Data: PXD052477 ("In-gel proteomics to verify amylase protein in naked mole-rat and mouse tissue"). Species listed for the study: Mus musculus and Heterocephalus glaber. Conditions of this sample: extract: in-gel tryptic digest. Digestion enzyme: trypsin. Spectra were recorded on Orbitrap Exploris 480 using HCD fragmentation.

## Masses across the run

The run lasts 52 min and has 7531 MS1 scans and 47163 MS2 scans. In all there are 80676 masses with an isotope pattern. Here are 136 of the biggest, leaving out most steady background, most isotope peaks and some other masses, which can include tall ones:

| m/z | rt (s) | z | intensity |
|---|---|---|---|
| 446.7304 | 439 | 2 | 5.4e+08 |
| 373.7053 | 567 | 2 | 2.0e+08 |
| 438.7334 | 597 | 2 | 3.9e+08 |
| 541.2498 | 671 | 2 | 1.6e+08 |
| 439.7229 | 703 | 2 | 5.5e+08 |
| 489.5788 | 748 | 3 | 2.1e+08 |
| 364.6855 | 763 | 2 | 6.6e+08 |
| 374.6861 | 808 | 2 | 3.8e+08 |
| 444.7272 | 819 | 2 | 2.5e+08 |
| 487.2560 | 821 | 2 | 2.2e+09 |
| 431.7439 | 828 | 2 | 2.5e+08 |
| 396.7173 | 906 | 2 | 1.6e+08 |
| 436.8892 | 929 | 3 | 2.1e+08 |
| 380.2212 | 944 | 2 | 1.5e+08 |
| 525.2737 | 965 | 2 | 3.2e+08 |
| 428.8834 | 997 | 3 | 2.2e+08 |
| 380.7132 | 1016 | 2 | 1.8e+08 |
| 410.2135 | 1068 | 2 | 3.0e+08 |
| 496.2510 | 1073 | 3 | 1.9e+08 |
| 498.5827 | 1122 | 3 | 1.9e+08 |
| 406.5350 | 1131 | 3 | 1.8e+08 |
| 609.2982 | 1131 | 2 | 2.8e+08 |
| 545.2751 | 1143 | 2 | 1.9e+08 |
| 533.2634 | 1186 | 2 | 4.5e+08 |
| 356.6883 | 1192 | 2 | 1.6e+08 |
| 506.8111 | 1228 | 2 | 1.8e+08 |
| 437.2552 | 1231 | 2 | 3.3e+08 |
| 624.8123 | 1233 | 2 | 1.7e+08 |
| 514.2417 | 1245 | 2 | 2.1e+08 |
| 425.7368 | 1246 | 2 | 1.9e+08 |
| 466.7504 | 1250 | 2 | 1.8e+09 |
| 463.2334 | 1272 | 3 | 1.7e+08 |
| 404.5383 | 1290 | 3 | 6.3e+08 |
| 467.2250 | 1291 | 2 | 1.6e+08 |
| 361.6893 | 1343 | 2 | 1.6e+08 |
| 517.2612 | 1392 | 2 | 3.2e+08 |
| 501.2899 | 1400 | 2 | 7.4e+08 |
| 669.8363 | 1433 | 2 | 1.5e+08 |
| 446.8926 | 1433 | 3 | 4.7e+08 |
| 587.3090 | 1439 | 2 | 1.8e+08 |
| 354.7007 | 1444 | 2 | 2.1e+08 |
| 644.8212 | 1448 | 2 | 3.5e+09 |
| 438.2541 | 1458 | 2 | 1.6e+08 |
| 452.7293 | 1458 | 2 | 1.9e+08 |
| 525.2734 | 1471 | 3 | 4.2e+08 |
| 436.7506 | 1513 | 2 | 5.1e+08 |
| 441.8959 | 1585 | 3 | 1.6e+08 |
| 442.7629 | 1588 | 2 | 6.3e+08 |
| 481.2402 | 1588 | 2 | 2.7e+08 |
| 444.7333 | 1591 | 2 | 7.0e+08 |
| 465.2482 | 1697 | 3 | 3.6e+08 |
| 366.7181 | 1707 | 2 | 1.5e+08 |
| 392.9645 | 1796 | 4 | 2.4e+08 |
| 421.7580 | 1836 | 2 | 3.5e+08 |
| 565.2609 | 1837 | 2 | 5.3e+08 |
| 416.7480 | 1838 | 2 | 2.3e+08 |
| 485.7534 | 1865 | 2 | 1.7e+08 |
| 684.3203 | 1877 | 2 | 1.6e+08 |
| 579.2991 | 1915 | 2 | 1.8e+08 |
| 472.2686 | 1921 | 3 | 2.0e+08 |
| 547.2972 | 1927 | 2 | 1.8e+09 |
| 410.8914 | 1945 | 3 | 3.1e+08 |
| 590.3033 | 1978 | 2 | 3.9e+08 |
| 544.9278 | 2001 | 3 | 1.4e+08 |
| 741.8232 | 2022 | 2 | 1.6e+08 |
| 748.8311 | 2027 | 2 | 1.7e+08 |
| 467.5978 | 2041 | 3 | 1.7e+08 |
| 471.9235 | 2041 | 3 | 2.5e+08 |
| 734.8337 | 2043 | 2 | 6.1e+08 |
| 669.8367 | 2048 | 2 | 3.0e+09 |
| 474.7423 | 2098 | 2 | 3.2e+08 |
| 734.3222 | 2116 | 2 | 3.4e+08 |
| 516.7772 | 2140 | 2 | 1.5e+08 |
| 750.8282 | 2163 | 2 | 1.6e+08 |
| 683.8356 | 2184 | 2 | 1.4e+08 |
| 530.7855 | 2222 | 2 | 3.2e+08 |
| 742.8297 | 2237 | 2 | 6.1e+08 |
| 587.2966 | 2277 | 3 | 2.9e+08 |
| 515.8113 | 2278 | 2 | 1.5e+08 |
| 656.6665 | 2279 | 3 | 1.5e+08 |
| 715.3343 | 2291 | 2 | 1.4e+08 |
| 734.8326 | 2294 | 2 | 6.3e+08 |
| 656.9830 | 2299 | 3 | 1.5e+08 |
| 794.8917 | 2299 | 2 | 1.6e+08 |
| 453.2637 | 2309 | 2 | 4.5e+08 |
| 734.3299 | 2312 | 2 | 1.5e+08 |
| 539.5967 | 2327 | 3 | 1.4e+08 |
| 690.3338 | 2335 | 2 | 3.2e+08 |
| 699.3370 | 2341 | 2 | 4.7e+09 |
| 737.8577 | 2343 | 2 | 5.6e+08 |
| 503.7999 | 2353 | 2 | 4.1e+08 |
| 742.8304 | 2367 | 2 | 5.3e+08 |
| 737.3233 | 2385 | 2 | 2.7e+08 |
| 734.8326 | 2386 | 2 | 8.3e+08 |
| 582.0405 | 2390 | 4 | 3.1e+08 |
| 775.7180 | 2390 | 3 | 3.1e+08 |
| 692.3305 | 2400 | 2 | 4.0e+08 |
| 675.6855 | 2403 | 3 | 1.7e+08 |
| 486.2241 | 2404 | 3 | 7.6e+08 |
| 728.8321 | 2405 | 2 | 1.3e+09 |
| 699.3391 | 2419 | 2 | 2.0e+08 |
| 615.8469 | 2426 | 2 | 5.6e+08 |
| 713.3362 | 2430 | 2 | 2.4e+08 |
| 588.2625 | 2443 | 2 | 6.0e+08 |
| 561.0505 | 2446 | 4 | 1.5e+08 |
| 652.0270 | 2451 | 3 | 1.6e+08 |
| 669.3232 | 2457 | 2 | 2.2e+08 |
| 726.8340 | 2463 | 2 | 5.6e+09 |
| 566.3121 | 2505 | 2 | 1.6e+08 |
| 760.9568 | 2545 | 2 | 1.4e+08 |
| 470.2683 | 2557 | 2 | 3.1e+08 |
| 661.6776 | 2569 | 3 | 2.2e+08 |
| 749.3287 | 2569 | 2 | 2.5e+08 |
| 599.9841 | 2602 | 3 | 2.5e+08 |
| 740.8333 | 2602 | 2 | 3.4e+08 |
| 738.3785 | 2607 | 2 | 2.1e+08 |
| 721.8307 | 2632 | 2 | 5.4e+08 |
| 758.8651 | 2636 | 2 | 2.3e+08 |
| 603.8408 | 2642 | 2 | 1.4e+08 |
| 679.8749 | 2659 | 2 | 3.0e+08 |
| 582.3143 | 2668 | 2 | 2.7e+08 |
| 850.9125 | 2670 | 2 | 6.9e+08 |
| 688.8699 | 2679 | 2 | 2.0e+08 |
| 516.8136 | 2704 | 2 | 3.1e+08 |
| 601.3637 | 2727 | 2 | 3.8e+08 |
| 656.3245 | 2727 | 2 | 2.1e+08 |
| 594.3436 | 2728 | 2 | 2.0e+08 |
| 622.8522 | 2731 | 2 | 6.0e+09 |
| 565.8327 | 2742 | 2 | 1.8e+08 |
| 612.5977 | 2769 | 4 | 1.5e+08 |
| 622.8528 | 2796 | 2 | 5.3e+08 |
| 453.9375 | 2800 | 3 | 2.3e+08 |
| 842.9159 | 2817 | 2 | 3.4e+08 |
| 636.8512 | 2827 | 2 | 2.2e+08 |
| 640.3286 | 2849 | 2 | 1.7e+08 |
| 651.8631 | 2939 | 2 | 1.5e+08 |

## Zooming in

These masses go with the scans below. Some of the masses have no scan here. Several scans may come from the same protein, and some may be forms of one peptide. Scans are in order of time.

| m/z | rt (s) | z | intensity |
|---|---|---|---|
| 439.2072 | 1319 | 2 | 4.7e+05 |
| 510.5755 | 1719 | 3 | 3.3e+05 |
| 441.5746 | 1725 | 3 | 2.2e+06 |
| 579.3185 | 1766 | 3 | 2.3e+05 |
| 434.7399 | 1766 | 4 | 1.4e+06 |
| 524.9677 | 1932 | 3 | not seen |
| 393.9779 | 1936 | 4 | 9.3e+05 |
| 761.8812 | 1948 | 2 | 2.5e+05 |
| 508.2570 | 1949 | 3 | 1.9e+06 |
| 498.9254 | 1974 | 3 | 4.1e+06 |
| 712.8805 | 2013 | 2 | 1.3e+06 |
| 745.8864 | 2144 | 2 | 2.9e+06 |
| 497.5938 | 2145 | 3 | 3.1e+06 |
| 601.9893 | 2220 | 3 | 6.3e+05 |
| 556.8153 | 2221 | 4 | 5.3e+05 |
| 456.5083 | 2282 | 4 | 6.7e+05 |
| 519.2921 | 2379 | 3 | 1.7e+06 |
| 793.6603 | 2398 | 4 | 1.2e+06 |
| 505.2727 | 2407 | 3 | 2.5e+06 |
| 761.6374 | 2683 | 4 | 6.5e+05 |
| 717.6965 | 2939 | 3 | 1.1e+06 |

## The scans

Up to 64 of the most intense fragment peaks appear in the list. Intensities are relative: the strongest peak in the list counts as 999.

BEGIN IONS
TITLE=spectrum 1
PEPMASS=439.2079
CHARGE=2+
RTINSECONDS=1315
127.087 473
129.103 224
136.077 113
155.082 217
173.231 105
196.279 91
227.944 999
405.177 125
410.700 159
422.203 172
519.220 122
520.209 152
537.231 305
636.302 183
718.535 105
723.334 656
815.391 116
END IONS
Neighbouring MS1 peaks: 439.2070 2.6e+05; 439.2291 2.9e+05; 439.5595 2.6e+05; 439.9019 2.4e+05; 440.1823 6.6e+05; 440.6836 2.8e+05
Ions assigned:
m/z 422.203: y3 +W[Dioxidation]GK
m/z 537.231: y4 +D
m/z 636.302: y5 +V
m/z 723.334: y6 +S
m/z 410.700: y7^2 +P
m/z 155.082: b2 +GP
m/z 129.103: y1-H2O
m/z 405.177: y3-NH3
m/z 519.220: y4-H2O
m/z 520.209: y4-NH3
m/z 127.087: a2
First choice: GPSVDW[Dioxidation]GK
Assignment confidence: 0.90
From: UTP--glucose-1-phosphate uridylyltransferase (Ugp2, Q91ZJ5, Mus musculus)

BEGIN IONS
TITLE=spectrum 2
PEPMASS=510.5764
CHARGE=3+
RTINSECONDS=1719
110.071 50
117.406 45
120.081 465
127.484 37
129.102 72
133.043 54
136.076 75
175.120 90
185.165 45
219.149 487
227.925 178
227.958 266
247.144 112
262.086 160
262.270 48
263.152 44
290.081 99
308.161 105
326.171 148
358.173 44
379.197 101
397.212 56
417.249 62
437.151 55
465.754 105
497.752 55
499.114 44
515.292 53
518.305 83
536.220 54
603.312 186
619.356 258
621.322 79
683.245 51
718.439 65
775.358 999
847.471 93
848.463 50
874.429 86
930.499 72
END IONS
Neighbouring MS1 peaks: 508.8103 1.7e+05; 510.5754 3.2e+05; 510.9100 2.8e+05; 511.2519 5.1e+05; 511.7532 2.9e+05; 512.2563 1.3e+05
Ions assigned:
m/z 175.120: y1 +R
m/z 518.305: y4 +NKT
m/z 619.356: y5 +T
m/z 847.471: y7 +EV
m/z 497.752: y8^2 +M[Oxidation]
m/z 290.081: b2 +C[Carbamidomethyl]E
m/z 437.151: b3 +F
m/z 536.220: b4 +V
m/z 683.245: b5 +M[Oxidation]
m/z 930.499: y8-CH4SO
m/z 465.754: y8-CH4SO^2
m/z 133.043: a1
m/z 262.086: a2
m/z 120.081: imm. F
First choice: C[Carbamidomethyl]EFVM[Oxidation]EVTNKTR
Assignment confidence: 0.99
From: UTP--glucose-1-phosphate uridylyltransferase (Ugp2, Q91ZJ5, Mus musculus)

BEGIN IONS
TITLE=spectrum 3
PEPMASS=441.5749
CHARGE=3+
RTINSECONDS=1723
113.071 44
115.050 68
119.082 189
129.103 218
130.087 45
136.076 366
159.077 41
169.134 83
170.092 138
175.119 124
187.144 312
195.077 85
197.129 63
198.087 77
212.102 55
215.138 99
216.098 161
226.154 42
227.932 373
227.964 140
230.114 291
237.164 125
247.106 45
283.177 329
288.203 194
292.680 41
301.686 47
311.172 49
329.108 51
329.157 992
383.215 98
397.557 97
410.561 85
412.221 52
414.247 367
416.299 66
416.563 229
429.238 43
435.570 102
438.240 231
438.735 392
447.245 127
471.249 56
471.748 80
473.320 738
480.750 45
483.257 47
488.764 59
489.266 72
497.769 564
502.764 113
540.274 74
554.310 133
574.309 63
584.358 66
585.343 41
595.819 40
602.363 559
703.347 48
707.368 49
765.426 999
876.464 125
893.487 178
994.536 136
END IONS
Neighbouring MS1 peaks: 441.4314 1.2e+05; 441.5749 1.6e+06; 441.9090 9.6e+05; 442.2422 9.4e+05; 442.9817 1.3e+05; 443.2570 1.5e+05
Ions assigned:
m/z 175.119: y1 +R
m/z 288.203: y2 +L
m/z 416.299: y3 +K
m/z 473.320: y4 +G
m/z 237.164: y4^2
m/z 602.363: y5 +E
m/z 301.686: y5^2
m/z 765.426: y6 +Y
m/z 383.215: y6^2
m/z 893.487: y7 +Q
m/z 447.245: y7^2
m/z 994.536: y8 +T
m/z 497.769: y8^2
m/z 554.310: y9^2 +L
m/z 115.050: b2 +GG
m/z 216.098: b3 +T
m/z 584.358: y5-H2O
m/z 292.680: y5-H2O^2
m/z 876.464: y7-NH3
m/z 438.240: y7-H2O^2
m/z 438.735: y7-NH3^2
m/z 488.764: y8-H2O^2
m/z 198.087: b3-H2O
m/z 311.172: b4-H2O
m/z 412.221: b5-H2O
m/z 540.274: b6-H2O
m/z 703.347: b7-H2O
m/z 435.570: precursor-H2O^3
m/z 159.077: int(GT)
m/z 187.144: int(TL-CO)
m/z 197.129: int(TL-H2O)
m/z 212.102: int(TQ-H2O)
m/z 215.138: int(TL)
m/z 230.114: int(TQ)
m/z 136.076: imm. Y
m/z 489.266: y8-H2O^2+i
First choice: GGTLTQYEGKLR
Assignment confidence: 0.99
From: UTP--glucose-1-phosphate uridylyltransferase (Ugp2, Q91ZJ5, Mus musculus)

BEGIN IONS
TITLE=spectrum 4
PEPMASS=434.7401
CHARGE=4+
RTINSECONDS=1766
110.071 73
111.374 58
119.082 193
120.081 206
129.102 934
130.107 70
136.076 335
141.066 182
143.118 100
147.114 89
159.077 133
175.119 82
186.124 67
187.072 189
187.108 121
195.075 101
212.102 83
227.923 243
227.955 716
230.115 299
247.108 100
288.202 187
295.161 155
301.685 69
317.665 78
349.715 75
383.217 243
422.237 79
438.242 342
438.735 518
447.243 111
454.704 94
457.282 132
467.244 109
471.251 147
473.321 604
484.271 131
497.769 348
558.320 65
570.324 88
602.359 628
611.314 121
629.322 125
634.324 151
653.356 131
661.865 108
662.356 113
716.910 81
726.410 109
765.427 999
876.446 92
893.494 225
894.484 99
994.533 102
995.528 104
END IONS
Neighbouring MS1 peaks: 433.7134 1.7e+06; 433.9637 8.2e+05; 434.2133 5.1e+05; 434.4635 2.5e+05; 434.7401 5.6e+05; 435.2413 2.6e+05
Against scan 3, the neutral mass is about 413.23 Da heavier. Recurring here: scan 3's y5, y5^2, y6, y6^2, y7, y7^2, y8 and y8^2. Shifted by that mass: that scan's b3 to 629.322 (b7 here).
Ions assigned:
m/z 175.119: y1 +R
m/z 288.202: y2 +L
m/z 473.321: y4 +GK
m/z 602.359: y5 +E
m/z 301.685: y5^2
m/z 765.427: y6 +Y
m/z 383.217: y6^2
m/z 893.494: y7 +Q
m/z 447.243: y7^2
m/z 994.533: y8 +T
m/z 497.769: y8^2
m/z 661.865: y12^2
m/z 484.271: y13^3 +K
m/z 187.072: b2 +AD
m/z 471.251: b5 +VKG
m/z 629.322: b7 +GT
m/z 422.237: b9^2 +LT
m/z 876.446: y7-NH3
m/z 438.242: y7-H2O^2
m/z 438.735: y7-NH3^2
m/z 653.356: y12-NH3^2
m/z 716.910: y13-H2O^2
m/z 611.314: b7-H2O
m/z 159.077: a2
m/z 186.124: int(KG)
m/z 212.102: int(TQ-H2O)
m/z 230.115: int(TQ)
m/z 136.076: imm. Y
m/z 995.528: y8+i
First choice: ADVKGGTLTQYEGKLR
Assignment confidence: 0.99
From: UTP--glucose-1-phosphate uridylyltransferase (Ugp2, Q91ZJ5, Mus musculus)

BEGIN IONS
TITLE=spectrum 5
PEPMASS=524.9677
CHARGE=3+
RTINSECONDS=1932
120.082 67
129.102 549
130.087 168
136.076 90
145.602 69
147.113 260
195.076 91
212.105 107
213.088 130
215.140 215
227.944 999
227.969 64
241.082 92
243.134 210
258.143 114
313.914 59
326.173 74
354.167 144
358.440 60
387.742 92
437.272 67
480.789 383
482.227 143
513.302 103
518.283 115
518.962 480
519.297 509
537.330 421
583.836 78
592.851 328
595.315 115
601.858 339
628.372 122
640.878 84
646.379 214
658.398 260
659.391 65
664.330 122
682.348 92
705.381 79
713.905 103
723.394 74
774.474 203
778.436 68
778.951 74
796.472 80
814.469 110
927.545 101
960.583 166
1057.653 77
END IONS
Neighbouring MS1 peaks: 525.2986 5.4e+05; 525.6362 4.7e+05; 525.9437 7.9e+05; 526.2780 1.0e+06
Ions assigned:
m/z 147.113: y1 +K
m/z 518.283: y4 +ELE
m/z 646.379: y5 +K
m/z 774.474: y6 +K
m/z 387.742: y6^2
m/z 437.272: y7^2 +V
m/z 960.583: y8 +S
m/z 480.789: y8^2
m/z 537.330: y9^2 +L
m/z 601.858: y10^2 +E
m/z 658.398: y11^2 +L
m/z 713.905: b12^2
m/z 129.102: y1-H2O
m/z 130.087: y1-NH3
m/z 258.143: y2-H2O
m/z 628.372: y5-H2O
m/z 592.851: y10-H2O^2
m/z 241.082: b2-NH3
m/z 354.167: b3-NH3
m/z 482.227: b4-H2O
m/z 595.315: b5-H2O
m/z 682.348: b6-H2O
m/z 583.836: b10-H2O^2
m/z 705.381: b12-NH3^2
m/z 518.962: precursor-H2O^3
m/z 519.297: precursor-NH3^3
m/z 215.140: int(EL-CO)
m/z 243.134: int(EL)
First choice: QELELSVKKELEK
Assignment confidence: 0.99
From: UTP--glucose-1-phosphate uridylyltransferase (Ugp2, Q91ZJ5, Mus musculus)

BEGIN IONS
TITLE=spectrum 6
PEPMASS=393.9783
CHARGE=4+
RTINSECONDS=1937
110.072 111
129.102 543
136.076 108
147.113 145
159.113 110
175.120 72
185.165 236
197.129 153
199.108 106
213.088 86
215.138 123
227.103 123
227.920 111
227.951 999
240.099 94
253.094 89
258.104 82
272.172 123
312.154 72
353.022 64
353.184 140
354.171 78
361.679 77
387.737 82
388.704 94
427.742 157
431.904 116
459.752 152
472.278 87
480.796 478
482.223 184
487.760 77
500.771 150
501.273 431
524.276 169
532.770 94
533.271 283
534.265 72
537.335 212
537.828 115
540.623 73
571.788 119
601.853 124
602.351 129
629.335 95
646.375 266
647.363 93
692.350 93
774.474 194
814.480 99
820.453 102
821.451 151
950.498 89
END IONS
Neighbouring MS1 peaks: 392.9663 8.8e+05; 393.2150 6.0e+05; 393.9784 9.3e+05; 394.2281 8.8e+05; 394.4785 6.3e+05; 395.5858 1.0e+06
Same neutral mass as scan 5, in a different charge state and at about the same time. Shared peaks include scan 5's y1, y5, y6, y6^2, y8^2, y9^2 and y10^2.
Ions assigned:
m/z 147.113: y1 +K
m/z 646.375: y5
m/z 774.474: y6 +K
m/z 387.737: y6^2
m/z 480.796: y8^2 +SV
m/z 537.335: y9^2 +L
m/z 601.853: y10^2 +E
m/z 258.104: b2 +QE
m/z 129.102: y1-H2O
m/z 472.278: y8-NH3^2
m/z 240.099: b2-H2O
m/z 353.184: b3-H2O
m/z 354.171: b3-NH3
m/z 482.223: b4-H2O
m/z 602.351: y10^2+i
First choice: QELELSVKKELEK
Assignment confidence: 0.99
From: UTP--glucose-1-phosphate uridylyltransferase (Ugp2, Q91ZJ5, Mus musculus)

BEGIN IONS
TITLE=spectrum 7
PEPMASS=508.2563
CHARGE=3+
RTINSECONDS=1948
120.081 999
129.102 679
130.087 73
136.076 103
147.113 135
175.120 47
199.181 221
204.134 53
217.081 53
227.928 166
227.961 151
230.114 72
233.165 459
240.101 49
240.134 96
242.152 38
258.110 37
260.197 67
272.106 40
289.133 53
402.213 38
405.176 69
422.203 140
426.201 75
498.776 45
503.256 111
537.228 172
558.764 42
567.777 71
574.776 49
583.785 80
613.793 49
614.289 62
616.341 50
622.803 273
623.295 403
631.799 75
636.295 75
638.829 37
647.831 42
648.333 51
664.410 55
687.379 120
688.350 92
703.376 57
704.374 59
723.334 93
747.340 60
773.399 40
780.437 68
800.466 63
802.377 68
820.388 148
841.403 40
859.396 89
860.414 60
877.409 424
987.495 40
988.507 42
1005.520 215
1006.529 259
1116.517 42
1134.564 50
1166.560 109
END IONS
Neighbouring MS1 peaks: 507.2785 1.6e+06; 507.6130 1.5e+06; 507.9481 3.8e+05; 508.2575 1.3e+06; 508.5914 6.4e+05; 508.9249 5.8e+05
Against scan 1, the neutral mass is about 645.35 Da heavier. Shared peaks include that scan's y3, y4, y5 and y6.
Ions assigned:
m/z 147.113: y1 +K
m/z 204.134: y2 +G
m/z 422.203: y3 +W[Dioxidation]
m/z 537.228: y4 +D
m/z 636.295: y5 +V
m/z 723.334: y6 +S
m/z 820.388: y7 +P
m/z 877.409: y8 +G
m/z 503.256: y9^2 +K
m/z 1134.564: y10 +E
m/z 567.777: y10^2
m/z 631.799: y11^2 +Q
m/z 688.350: y12^2 +L
m/z 703.376: b6
m/z 129.102: y1-H2O
m/z 130.087: y1-NH3
m/z 405.176: y3-NH3
m/z 802.377: y7-H2O
m/z 859.396: y8-H2O
m/z 987.495: y9-H2O
m/z 1116.517: y10-H2O
m/z 558.764: y10-H2O^2
m/z 622.803: y11-H2O^2
m/z 623.295: y11-NH3^2
m/z 233.165: a2
m/z 230.114: int(QE-CO)
m/z 242.152: int(LQ)
m/z 258.110: int(QE)
m/z 120.081: imm. F
m/z 988.507: y9-H2O+i
First choice: FLQEKGPSVDW[Dioxidation]GK
Assignment confidence: 0.90
From: UTP--glucose-1-phosphate uridylyltransferase (Ugp2, Q91ZJ5, Mus musculus)

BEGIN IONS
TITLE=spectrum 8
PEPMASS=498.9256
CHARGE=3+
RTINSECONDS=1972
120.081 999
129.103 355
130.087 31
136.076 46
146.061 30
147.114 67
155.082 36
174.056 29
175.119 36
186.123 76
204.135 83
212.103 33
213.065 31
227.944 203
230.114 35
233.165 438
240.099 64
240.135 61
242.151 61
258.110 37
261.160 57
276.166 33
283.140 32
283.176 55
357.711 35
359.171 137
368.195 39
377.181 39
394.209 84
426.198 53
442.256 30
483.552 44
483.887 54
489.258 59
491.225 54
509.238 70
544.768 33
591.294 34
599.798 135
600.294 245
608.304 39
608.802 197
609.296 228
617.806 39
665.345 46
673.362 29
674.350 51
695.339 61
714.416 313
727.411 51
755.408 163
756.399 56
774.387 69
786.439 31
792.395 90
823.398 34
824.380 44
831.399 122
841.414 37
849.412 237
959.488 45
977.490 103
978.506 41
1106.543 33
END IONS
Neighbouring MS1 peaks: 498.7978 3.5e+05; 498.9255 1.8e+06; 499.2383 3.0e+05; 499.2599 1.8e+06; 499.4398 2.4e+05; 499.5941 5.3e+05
Relative to scan 7, this peptide measures about 27.99 Da lighter. Shared peaks include scan 7's y1 and y2. Shifted by that mass: that scan's y3 to 394.209, y4 to 509.238, y5 to 608.304, y6 to 695.339, y7 to 792.395.
Ions assigned:
m/z 147.114: y1 +K
m/z 204.135: y2 +G
m/z 394.209: y3 +W[Trp->Kynurenin]
m/z 509.238: y4 +D
m/z 608.304: y5 +V
m/z 695.339: y6 +S
m/z 792.395: y7 +P
m/z 849.412: y8 +G
m/z 489.258: y9^2 +K
m/z 1106.543: y10 +E
m/z 617.806: y11^2 +Q
m/z 674.350: y12^2 +L
m/z 261.160: b2 +FL
m/z 129.103: y1-H2O
m/z 130.087: y1-NH3
m/z 186.123: y2-H2O
m/z 377.181: y3-NH3
m/z 491.225: y4-H2O
m/z 774.387: y7-H2O
m/z 831.399: y8-H2O
m/z 959.488: y9-H2O
m/z 544.768: y10-H2O^2
m/z 608.802: y11-H2O^2
m/z 609.296: y11-NH3^2
m/z 665.345: y12-H2O^2
m/z 233.165: a2
m/z 155.082: int(GP)
m/z 230.114: int(QE-CO)
m/z 240.099: int(QE-H2O)
m/z 242.151: int(LQ)
m/z 258.110: int(QE)
m/z 283.176: int(KGP)
m/z 120.081: imm. F
First choice: FLQEKGPSVDW[Trp->Kynurenin]GK
Assignment confidence: 0.90
From: UTP--glucose-1-phosphate uridylyltransferase (Ugp2, Q91ZJ5, Mus musculus)

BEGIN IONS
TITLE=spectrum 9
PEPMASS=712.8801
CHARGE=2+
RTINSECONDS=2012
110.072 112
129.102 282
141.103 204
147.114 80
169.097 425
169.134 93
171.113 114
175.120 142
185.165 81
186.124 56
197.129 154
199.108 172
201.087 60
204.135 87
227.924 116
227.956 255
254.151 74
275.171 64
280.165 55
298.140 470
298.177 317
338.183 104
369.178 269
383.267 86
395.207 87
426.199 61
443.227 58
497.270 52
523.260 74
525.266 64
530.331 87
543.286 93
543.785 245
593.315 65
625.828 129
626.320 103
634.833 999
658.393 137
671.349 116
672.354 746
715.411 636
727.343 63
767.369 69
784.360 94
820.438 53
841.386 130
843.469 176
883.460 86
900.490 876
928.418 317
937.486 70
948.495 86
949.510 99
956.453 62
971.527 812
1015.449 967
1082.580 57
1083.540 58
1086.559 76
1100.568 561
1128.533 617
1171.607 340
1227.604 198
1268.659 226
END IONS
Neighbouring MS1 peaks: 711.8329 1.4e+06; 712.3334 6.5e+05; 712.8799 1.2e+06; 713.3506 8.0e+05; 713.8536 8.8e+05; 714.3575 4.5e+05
Ions assigned:
m/z 175.120: y1 +R
m/z 530.331: y4 +LLE
m/z 658.393: y6 +GA
m/z 715.411: y7 +G
m/z 843.469: y8 +Q
m/z 900.490: y9 +G
m/z 971.527: y10 +A
m/z 1100.568: y11 +E
m/z 1171.607: y12 +A
m/z 1268.659: y13 +P
m/z 634.833: y13^2
m/z 254.151: b3 +GVP
m/z 525.266: b6 +AEA
m/z 767.369: b9 +GQG
m/z 883.460: y9-NH3
m/z 1083.540: y11-NH3
m/z 625.828: y13-H2O^2
m/z 626.320: y13-NH3^2
m/z 129.102: a2
m/z 497.270: a6
m/z 141.103: int(PA-CO)
m/z 169.097: int(PA)
m/z 169.134: int(VP-CO)
m/z 197.129: int(VP)
m/z 201.087: int(AE)
m/z 298.140: int(PAE)
m/z 369.178: int(PAEA)
m/z 426.199: int(PAEAG)
First choice: GVPAEAGQGGALLER
Assignment confidence: 0.99
From: Transmembrane protein 269 (GW7_04368, G5AQI0, Heterocephalus glaber)

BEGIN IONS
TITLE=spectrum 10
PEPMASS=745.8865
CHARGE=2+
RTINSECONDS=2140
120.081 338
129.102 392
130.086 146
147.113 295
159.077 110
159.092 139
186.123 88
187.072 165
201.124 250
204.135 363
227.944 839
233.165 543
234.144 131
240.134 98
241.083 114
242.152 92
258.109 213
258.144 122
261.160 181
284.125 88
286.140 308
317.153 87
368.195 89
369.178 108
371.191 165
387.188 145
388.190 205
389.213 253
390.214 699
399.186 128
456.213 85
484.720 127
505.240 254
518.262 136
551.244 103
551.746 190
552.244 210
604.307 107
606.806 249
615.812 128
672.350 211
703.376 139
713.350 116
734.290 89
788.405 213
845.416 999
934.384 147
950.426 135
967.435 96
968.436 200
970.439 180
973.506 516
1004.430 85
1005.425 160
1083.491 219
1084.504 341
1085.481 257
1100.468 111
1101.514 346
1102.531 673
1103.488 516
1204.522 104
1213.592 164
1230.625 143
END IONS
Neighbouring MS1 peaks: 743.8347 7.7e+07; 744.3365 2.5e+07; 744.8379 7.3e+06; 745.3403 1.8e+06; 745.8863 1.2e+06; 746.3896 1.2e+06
Against scan 8, the neutral mass is about 4.00 Da lighter. The peaks in common include that scan's b2, y1 and y2. Moved by the same mass: scan 8's y3 to 390.214, y4 to 505.240, y5 to 604.307, y7 to 788.405, y8 to 845.416.
Ions assigned:
m/z 147.113: y1 +K
m/z 204.135: y2 +G
m/z 390.214: y3 +W
m/z 505.240: y4 +D
m/z 604.307: y5 +V
m/z 788.405: y7 +PS
m/z 845.416: y8 +G
m/z 973.506: y9 +K
m/z 1230.625: y11 +QE
m/z 615.812: y11^2
m/z 672.350: y12^2 +L
m/z 261.160: b2 +FL
m/z 389.213: b3 +Q
m/z 518.262: b4 +E
m/z 703.376: b6 +KG
m/z 129.102: y1-H2O
m/z 130.086: y1-NH3
m/z 186.123: y2-H2O
m/z 1213.592: y11-NH3
m/z 606.806: y11-H2O^2
m/z 233.165: a2
m/z 240.134: int(EK-H2O)
m/z 242.152: int(LQ)
m/z 258.109: int(QE)
m/z 258.144: int(EK)
m/z 371.191: int(LQE)
m/z 399.186: int(PSVD)
m/z 120.081: imm. F
m/z 159.092: imm. W
First choice: FLQEKGPSVDWGK
Assignment confidence: 0.99
From: UTP--glucose-1-phosphate uridylyltransferase (Ugp2, Q91ZJ5, Mus musculus)

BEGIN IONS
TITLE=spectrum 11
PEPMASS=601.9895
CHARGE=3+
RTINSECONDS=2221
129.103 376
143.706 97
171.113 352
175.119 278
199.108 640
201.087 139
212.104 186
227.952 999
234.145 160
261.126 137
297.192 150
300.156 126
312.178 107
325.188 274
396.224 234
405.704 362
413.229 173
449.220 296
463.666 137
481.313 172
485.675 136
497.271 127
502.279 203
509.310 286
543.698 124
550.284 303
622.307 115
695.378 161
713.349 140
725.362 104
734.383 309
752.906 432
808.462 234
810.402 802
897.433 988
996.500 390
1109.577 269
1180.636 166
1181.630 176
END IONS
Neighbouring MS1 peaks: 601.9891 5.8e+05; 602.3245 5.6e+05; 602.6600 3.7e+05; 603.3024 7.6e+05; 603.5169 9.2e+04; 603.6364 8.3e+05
Ions assigned:
m/z 175.119: y1 +R
m/z 312.178: y2 +H
m/z 413.229: y3 +T
m/z 550.284: y4 +H
m/z 713.349: y5 +Y
m/z 810.402: y6 +P
m/z 405.704: y6^2
m/z 897.433: y7 +S
m/z 449.220: y7^2
m/z 996.500: y8 +V
m/z 1109.577: y9 +L
m/z 752.906: y14^2
m/z 199.108: b2 +TP
m/z 300.156: b3 +T
m/z 695.378: b8
m/z 808.462: b9 +L
m/z 171.113: a2
m/z 212.104: int(PGG)
m/z 325.188: int(PGGL)
m/z 396.224: int(PGGLA)
m/z 509.310: int(PGGLAL)
First choice: TPTPGGLALVSPYHTHR
Assignment confidence: 0.99
From: Transmembrane protein 269 (GW7_04368, G5AQI0, Heterocephalus glaber)

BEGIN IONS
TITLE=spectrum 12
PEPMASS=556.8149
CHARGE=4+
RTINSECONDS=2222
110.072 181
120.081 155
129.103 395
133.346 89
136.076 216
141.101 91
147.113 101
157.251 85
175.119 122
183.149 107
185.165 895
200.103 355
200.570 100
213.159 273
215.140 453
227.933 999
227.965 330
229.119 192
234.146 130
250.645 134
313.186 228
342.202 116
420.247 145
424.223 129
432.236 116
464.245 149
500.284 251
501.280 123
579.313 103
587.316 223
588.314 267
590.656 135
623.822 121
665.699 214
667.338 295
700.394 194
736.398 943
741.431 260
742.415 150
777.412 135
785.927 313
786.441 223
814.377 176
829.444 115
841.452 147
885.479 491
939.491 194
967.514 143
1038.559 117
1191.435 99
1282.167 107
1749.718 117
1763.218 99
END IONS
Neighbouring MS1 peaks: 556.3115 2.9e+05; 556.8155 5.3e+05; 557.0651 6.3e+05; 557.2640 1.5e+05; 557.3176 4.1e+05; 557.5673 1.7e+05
Ions assigned:
m/z 147.113: y1 +K
m/z 234.146: y2 +S
m/z 420.247: y4 +SV
m/z 939.491: y8
m/z 1038.559: y9 +V
m/z 588.314: y10^2 +H
m/z 623.822: y11^2 +A
m/z 736.398: y13^2 +PK
m/z 785.927: y14^2 +V
m/z 885.479: y16^2 +AQ
m/z 590.656: y16^3
m/z 213.159: b2 +LV
m/z 342.202: b3 +E
m/z 129.103: y1-H2O
m/z 777.412: y14-NH3^2
m/z 841.452: y15-NH3^2
m/z 185.165: a2
m/z 200.103: int(AQ)
m/z 229.119: int(VE)
m/z 313.186: int(IAQ)
m/z 110.072: imm. H
m/z 120.081: imm. F
First choice: LVEIAQVPKAHVDEFKSVSK
Assignment confidence: 0.99
From: UTP--glucose-1-phosphate uridylyltransferase (Ugp2, Q91ZJ5, Mus musculus)

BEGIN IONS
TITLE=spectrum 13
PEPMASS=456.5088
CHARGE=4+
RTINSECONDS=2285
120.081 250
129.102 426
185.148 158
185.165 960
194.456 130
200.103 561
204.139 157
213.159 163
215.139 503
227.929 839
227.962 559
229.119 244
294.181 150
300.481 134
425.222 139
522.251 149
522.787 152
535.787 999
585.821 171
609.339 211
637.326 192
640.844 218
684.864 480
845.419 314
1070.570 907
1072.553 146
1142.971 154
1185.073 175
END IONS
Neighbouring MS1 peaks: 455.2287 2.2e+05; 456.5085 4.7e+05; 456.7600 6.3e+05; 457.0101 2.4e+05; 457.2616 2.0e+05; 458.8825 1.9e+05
Against scan 12, this peptide measures about 401.22 Da lighter. The peaks in common include scan 12's b2. Moved by the same mass, divided by the ion's charge: scan 12's y9 to 637.326 (y5 here), y13^2 to 535.787 (y9^2 here), y16^2 to 684.864 (y12^2 here).
Ions assigned:
m/z 294.181: y2 +FK
m/z 637.326: y5 +VDE
m/z 845.419: y7 +AH
m/z 1070.570: y9 +PK
m/z 535.787: y9^2
m/z 684.864: y12^2 +AQV
m/z 213.159: b2 +LV
m/z 129.102: y1-H2O
m/z 640.844: y11-NH3^2
m/z 185.165: a2
m/z 200.103: int(AQ)
m/z 229.119: int(VE)
m/z 120.081: imm. F
First choice: LVEIAQVPKAHVDEFK
Assignment confidence: 0.90
From: UTP--glucose-1-phosphate uridylyltransferase (Ugp2, Q91ZJ5, Mus musculus)

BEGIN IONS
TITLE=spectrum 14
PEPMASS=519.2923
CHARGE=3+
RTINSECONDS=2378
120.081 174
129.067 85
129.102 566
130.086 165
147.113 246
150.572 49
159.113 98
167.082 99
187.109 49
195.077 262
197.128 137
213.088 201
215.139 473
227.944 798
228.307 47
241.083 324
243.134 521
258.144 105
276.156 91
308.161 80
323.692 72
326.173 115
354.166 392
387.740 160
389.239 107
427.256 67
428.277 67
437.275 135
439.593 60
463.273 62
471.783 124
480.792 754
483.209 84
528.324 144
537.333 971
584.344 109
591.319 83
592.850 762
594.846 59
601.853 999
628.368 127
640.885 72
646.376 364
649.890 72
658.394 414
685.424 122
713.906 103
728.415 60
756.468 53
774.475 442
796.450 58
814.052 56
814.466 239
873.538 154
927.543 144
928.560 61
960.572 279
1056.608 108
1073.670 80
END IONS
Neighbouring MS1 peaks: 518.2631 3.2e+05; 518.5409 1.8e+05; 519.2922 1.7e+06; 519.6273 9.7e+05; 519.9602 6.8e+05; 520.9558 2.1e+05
Relative to scan 5, this peptide measures about 17.03 Da lighter. The peaks in common include that scan's y6, y6^2, y7^2, y8, y8^2, y9^2, y10^2 and y11^2.
Ions assigned:
m/z 147.113: y1 +K
m/z 276.156: y2 +E
m/z 389.239: y3 +L
m/z 646.376: y5 +KE
m/z 323.692: y5^2
m/z 774.475: y6 +K
m/z 387.740: y6^2
m/z 873.538: y7 +V
m/z 437.275: y7^2
m/z 960.572: y8 +S
m/z 480.792: y8^2
m/z 1073.670: y9 +L
m/z 537.333: y9^2
m/z 601.853: y10^2 +E
m/z 658.394: y11^2 +L
m/z 241.083: b2 +[Gln->pyro-Glu]-QE
m/z 354.166: b3 +L
m/z 483.209: b4 +E
m/z 129.102: y1-H2O
m/z 130.086: y1-NH3
m/z 258.144: y2-H2O
m/z 628.368: y5-H2O
m/z 756.468: y6-H2O
m/z 471.783: y8-H2O^2
m/z 528.324: y9-H2O^2
m/z 592.850: y10-H2O^2
m/z 649.890: y11-NH3^2
m/z 713.906: y12-H2O^2
m/z 213.088: a2
m/z 326.173: a3
m/z 159.113: int(SV-CO)
m/z 187.109: int(SV)
m/z 215.139: int(EL-CO)
m/z 243.134: int(EL)
First choice: [Gln->pyro-Glu]-QELELSVKKELEK
Assignment confidence: 0.99
From: UTP--glucose-1-phosphate uridylyltransferase (Ugp2, Q91ZJ5, Mus musculus)

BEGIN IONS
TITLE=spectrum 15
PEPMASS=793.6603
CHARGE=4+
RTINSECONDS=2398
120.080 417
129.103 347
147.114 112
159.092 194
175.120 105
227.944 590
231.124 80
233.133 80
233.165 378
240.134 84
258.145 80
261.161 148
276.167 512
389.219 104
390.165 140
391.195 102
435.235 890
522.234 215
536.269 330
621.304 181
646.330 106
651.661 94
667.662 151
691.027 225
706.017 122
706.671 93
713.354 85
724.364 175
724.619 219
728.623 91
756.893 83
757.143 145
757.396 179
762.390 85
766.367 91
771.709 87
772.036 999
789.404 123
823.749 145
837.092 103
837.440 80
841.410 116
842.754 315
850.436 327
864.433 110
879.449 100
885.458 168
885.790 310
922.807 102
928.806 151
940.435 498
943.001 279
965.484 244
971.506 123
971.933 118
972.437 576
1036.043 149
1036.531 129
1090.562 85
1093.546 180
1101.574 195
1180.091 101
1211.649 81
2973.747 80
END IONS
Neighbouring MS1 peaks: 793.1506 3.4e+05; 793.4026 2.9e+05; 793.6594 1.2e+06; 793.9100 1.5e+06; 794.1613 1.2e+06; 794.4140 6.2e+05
Relative to scan 10, the neutral mass is about 1680.85 Da heavier. The peaks in common include scan 10's b2, b3 and y1.
Ions assigned:
m/z 147.114: y1 +K
m/z 536.269: y4 +PYE
m/z 864.433: y7 +SIQ
m/z 850.436: y14^2
m/z 943.001: y16^2 +GK
m/z 1036.043: y17^2 +W
m/z 691.027: y17^3
m/z 1093.546: y18^2 +D
m/z 762.390: y19^3 +V
m/z 823.749: y21^3 +PS
m/z 842.754: y22^3 +G
m/z 885.458: y23^3 +K
m/z 728.623: y25^4 +QE
m/z 756.893: y26^4 +L
m/z 261.161: b2 +FL
m/z 389.219: b3 +Q
m/z 1101.574: b10
m/z 879.449: b23^3
m/z 129.103: y1-H2O
m/z 258.145: y2-H2O
m/z 646.330: y5-H2O
m/z 435.235: b8-H2O^2
m/z 233.165: a2
m/z 789.404: precursor-NH3^4
m/z 390.165: int(PYE)
m/z 120.080: imm. F
m/z 159.092: imm. W
m/z 757.143: y26^4+i
m/z 757.396: y26^4+2i
m/z 885.790: y23^3+i
First choice: FLQEKGPSVDWGKIQRPPEDSIQPYEK
Assignment confidence: 0.99
From: UTP--glucose-1-phosphate uridylyltransferase (Ugp2, Q91ZJ5, Mus musculus)

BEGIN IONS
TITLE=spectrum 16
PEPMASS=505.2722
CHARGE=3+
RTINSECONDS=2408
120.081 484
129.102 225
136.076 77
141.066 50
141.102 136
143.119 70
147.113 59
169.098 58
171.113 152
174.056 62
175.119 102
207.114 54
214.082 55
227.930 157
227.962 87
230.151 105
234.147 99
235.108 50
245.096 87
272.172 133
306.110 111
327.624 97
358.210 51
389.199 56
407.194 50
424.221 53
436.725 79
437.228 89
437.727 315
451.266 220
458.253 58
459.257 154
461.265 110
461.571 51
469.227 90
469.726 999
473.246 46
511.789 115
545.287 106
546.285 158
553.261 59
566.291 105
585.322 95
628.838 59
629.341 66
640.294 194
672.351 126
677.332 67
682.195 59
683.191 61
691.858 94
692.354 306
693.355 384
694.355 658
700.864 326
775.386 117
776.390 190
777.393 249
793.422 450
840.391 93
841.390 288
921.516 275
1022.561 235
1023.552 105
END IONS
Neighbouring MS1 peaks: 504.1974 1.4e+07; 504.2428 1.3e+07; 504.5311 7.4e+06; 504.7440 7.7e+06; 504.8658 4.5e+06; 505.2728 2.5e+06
Ions assigned:
m/z 175.119: y1 +R
m/z 451.266: y3 +YL
m/z 566.291: y4 +D
m/z 694.355: y5 +Q
m/z 793.422: y6 +V
m/z 921.516: y7 +K
m/z 461.265: y7^2
m/z 1022.561: y8 +T
m/z 511.789: y8^2
m/z 585.322: y9^2 +F
m/z 628.838: y10^2 +S
m/z 672.351: y11^2 +S
m/z 700.864: y12^2 +G
m/z 171.113: b2 +LG
m/z 677.332: y5-NH3
m/z 776.390: y6-NH3
m/z 691.858: y12-H2O^2
m/z 692.354: y12-NH3^2
m/z 143.119: a2
m/z 230.151: a3
m/z 207.114: int(SF-CO)
m/z 235.108: int(SF)
m/z 120.081: imm. F
m/z 136.076: imm. Y
m/z 629.341: y10^2+i
First choice: LGSSFTKVQDYLR
Assignment confidence: 0.99
From: UTP--glucose-1-phosphate uridylyltransferase (Ugp2, Q91ZJ5, Mus musculus)

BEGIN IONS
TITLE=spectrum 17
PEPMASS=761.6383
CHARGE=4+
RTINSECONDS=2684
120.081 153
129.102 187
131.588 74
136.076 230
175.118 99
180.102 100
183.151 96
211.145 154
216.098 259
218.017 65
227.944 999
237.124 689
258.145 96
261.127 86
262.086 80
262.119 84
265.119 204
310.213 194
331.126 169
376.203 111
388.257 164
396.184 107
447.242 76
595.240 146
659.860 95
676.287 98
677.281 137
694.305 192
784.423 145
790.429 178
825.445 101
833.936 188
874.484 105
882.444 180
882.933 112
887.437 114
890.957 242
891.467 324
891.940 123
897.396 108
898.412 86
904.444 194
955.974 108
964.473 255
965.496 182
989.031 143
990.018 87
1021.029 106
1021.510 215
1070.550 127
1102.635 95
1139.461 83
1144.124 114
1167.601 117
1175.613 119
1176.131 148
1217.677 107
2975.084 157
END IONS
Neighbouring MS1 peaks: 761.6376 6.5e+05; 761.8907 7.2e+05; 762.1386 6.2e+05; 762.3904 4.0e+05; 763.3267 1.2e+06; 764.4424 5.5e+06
Ions assigned:
m/z 388.257: y3 +LQK
m/z 1102.635: y9
m/z 1217.677: y10 +D
m/z 659.860: y11^2 +T
m/z 790.429: y13^2 +FN
m/z 833.936: y14^2 +S
m/z 890.957: y15^2 +N
m/z 964.473: y16^2 +M[Oxidation]
m/z 1021.029: y17^2 +L
m/z 1070.550: y18^2 +V
m/z 1175.613: y20^2 +PL
m/z 265.119: b2 +TY
m/z 595.240: b5 +NTD
m/z 694.305: b6 +V
m/z 904.444: b8 +PL
m/z 129.102: y1-H2O
m/z 258.145: y2-NH3
m/z 882.444: y15-NH3^2
m/z 955.974: y16-NH3^2
m/z 676.287: b6-H2O
m/z 677.281: b6-NH3
m/z 237.124: a2
m/z 211.145: int(PL)
m/z 216.098: int(NT)
m/z 261.127: int(LM[Oxidation])
m/z 262.086: int(M[Oxidation]N)
m/z 262.119: int(FN)
m/z 310.213: int(VPL)
m/z 331.126: int(NTD)
m/z 120.081: imm. F
m/z 136.076: imm. Y
First choice: TYNTDVPLVLM[Oxidation]NSFNTDEDTKKILQK
Assignment confidence: 0.99
From: UTP--glucose-1-phosphate uridylyltransferase (Ugp2, Q91ZJ5, Mus musculus)

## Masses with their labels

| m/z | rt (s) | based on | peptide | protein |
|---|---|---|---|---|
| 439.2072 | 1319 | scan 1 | GPSVDW[Dioxidation]GK | Ugp2 |
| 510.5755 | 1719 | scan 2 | C[Carbamidomethyl]EFVM[Oxidation]EVTNKTR | Ugp2 |
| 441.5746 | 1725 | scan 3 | GGTLTQYEGKLR | Ugp2 |
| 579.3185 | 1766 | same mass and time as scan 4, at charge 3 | ADVKGGTLTQYEGKLR | Ugp2 |
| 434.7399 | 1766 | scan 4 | ADVKGGTLTQYEGKLR | Ugp2 |
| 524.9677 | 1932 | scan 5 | QELELSVKKELEK | Ugp2 |
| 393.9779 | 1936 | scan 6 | QELELSVKKELEK | Ugp2 |
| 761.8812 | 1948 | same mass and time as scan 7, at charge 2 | FLQEKGPSVDW[Dioxidation]GK | Ugp2 |
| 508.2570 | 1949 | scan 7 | FLQEKGPSVDW[Dioxidation]GK | Ugp2 |
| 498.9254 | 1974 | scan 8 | FLQEKGPSVDW[Trp->Kynurenin]GK | Ugp2 |
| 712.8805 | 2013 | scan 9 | GVPAEAGQGGALLER | Transmembrane protein 269 (G5AQI0) |
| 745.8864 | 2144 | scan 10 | FLQEKGPSVDWGK | Ugp2 |
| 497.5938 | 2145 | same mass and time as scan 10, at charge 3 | FLQEKGPSVDWGK | Ugp2 |
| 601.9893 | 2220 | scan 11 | TPTPGGLALVSPYHTHR | Transmembrane protein 269 (G5AQI0) |
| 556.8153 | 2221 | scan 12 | LVEIAQVPKAHVDEFKSVSK | Ugp2 |
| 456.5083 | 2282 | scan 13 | LVEIAQVPKAHVDEFK | Ugp2 |
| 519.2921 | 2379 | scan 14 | [Gln->pyro-Glu]-QELELSVKKELEK | Ugp2 |
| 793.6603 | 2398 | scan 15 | FLQEKGPSVDWGKIQRPPEDSIQPYEK | Ugp2 |
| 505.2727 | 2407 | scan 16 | LGSSFTKVQDYLR | Ugp2 |
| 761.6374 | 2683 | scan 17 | TYNTDVPLVLM[Oxidation]NSFNTDEDTKKILQK | Ugp2 |
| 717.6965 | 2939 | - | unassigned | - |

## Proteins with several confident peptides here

- Scans 1, 2, 3, 4, 5, 6, 7, 8, 10, 12, 13, 14, 15, 16 and 17: 11 peptides of UTP--glucose-1-phosphate uridylyltransferase (Ugp2, Q91ZJ5, Mus musculus). These scans cover residues 26-38, 65-91, 152-177, 276-323 and 432-444 of its 508 residues.
- Scans 9 and 11: 2 peptides of Transmembrane protein 269 (GW7_04368, G5AQI0, Heterocephalus glaber). These scans cover residues 18-49 of its 401 residues.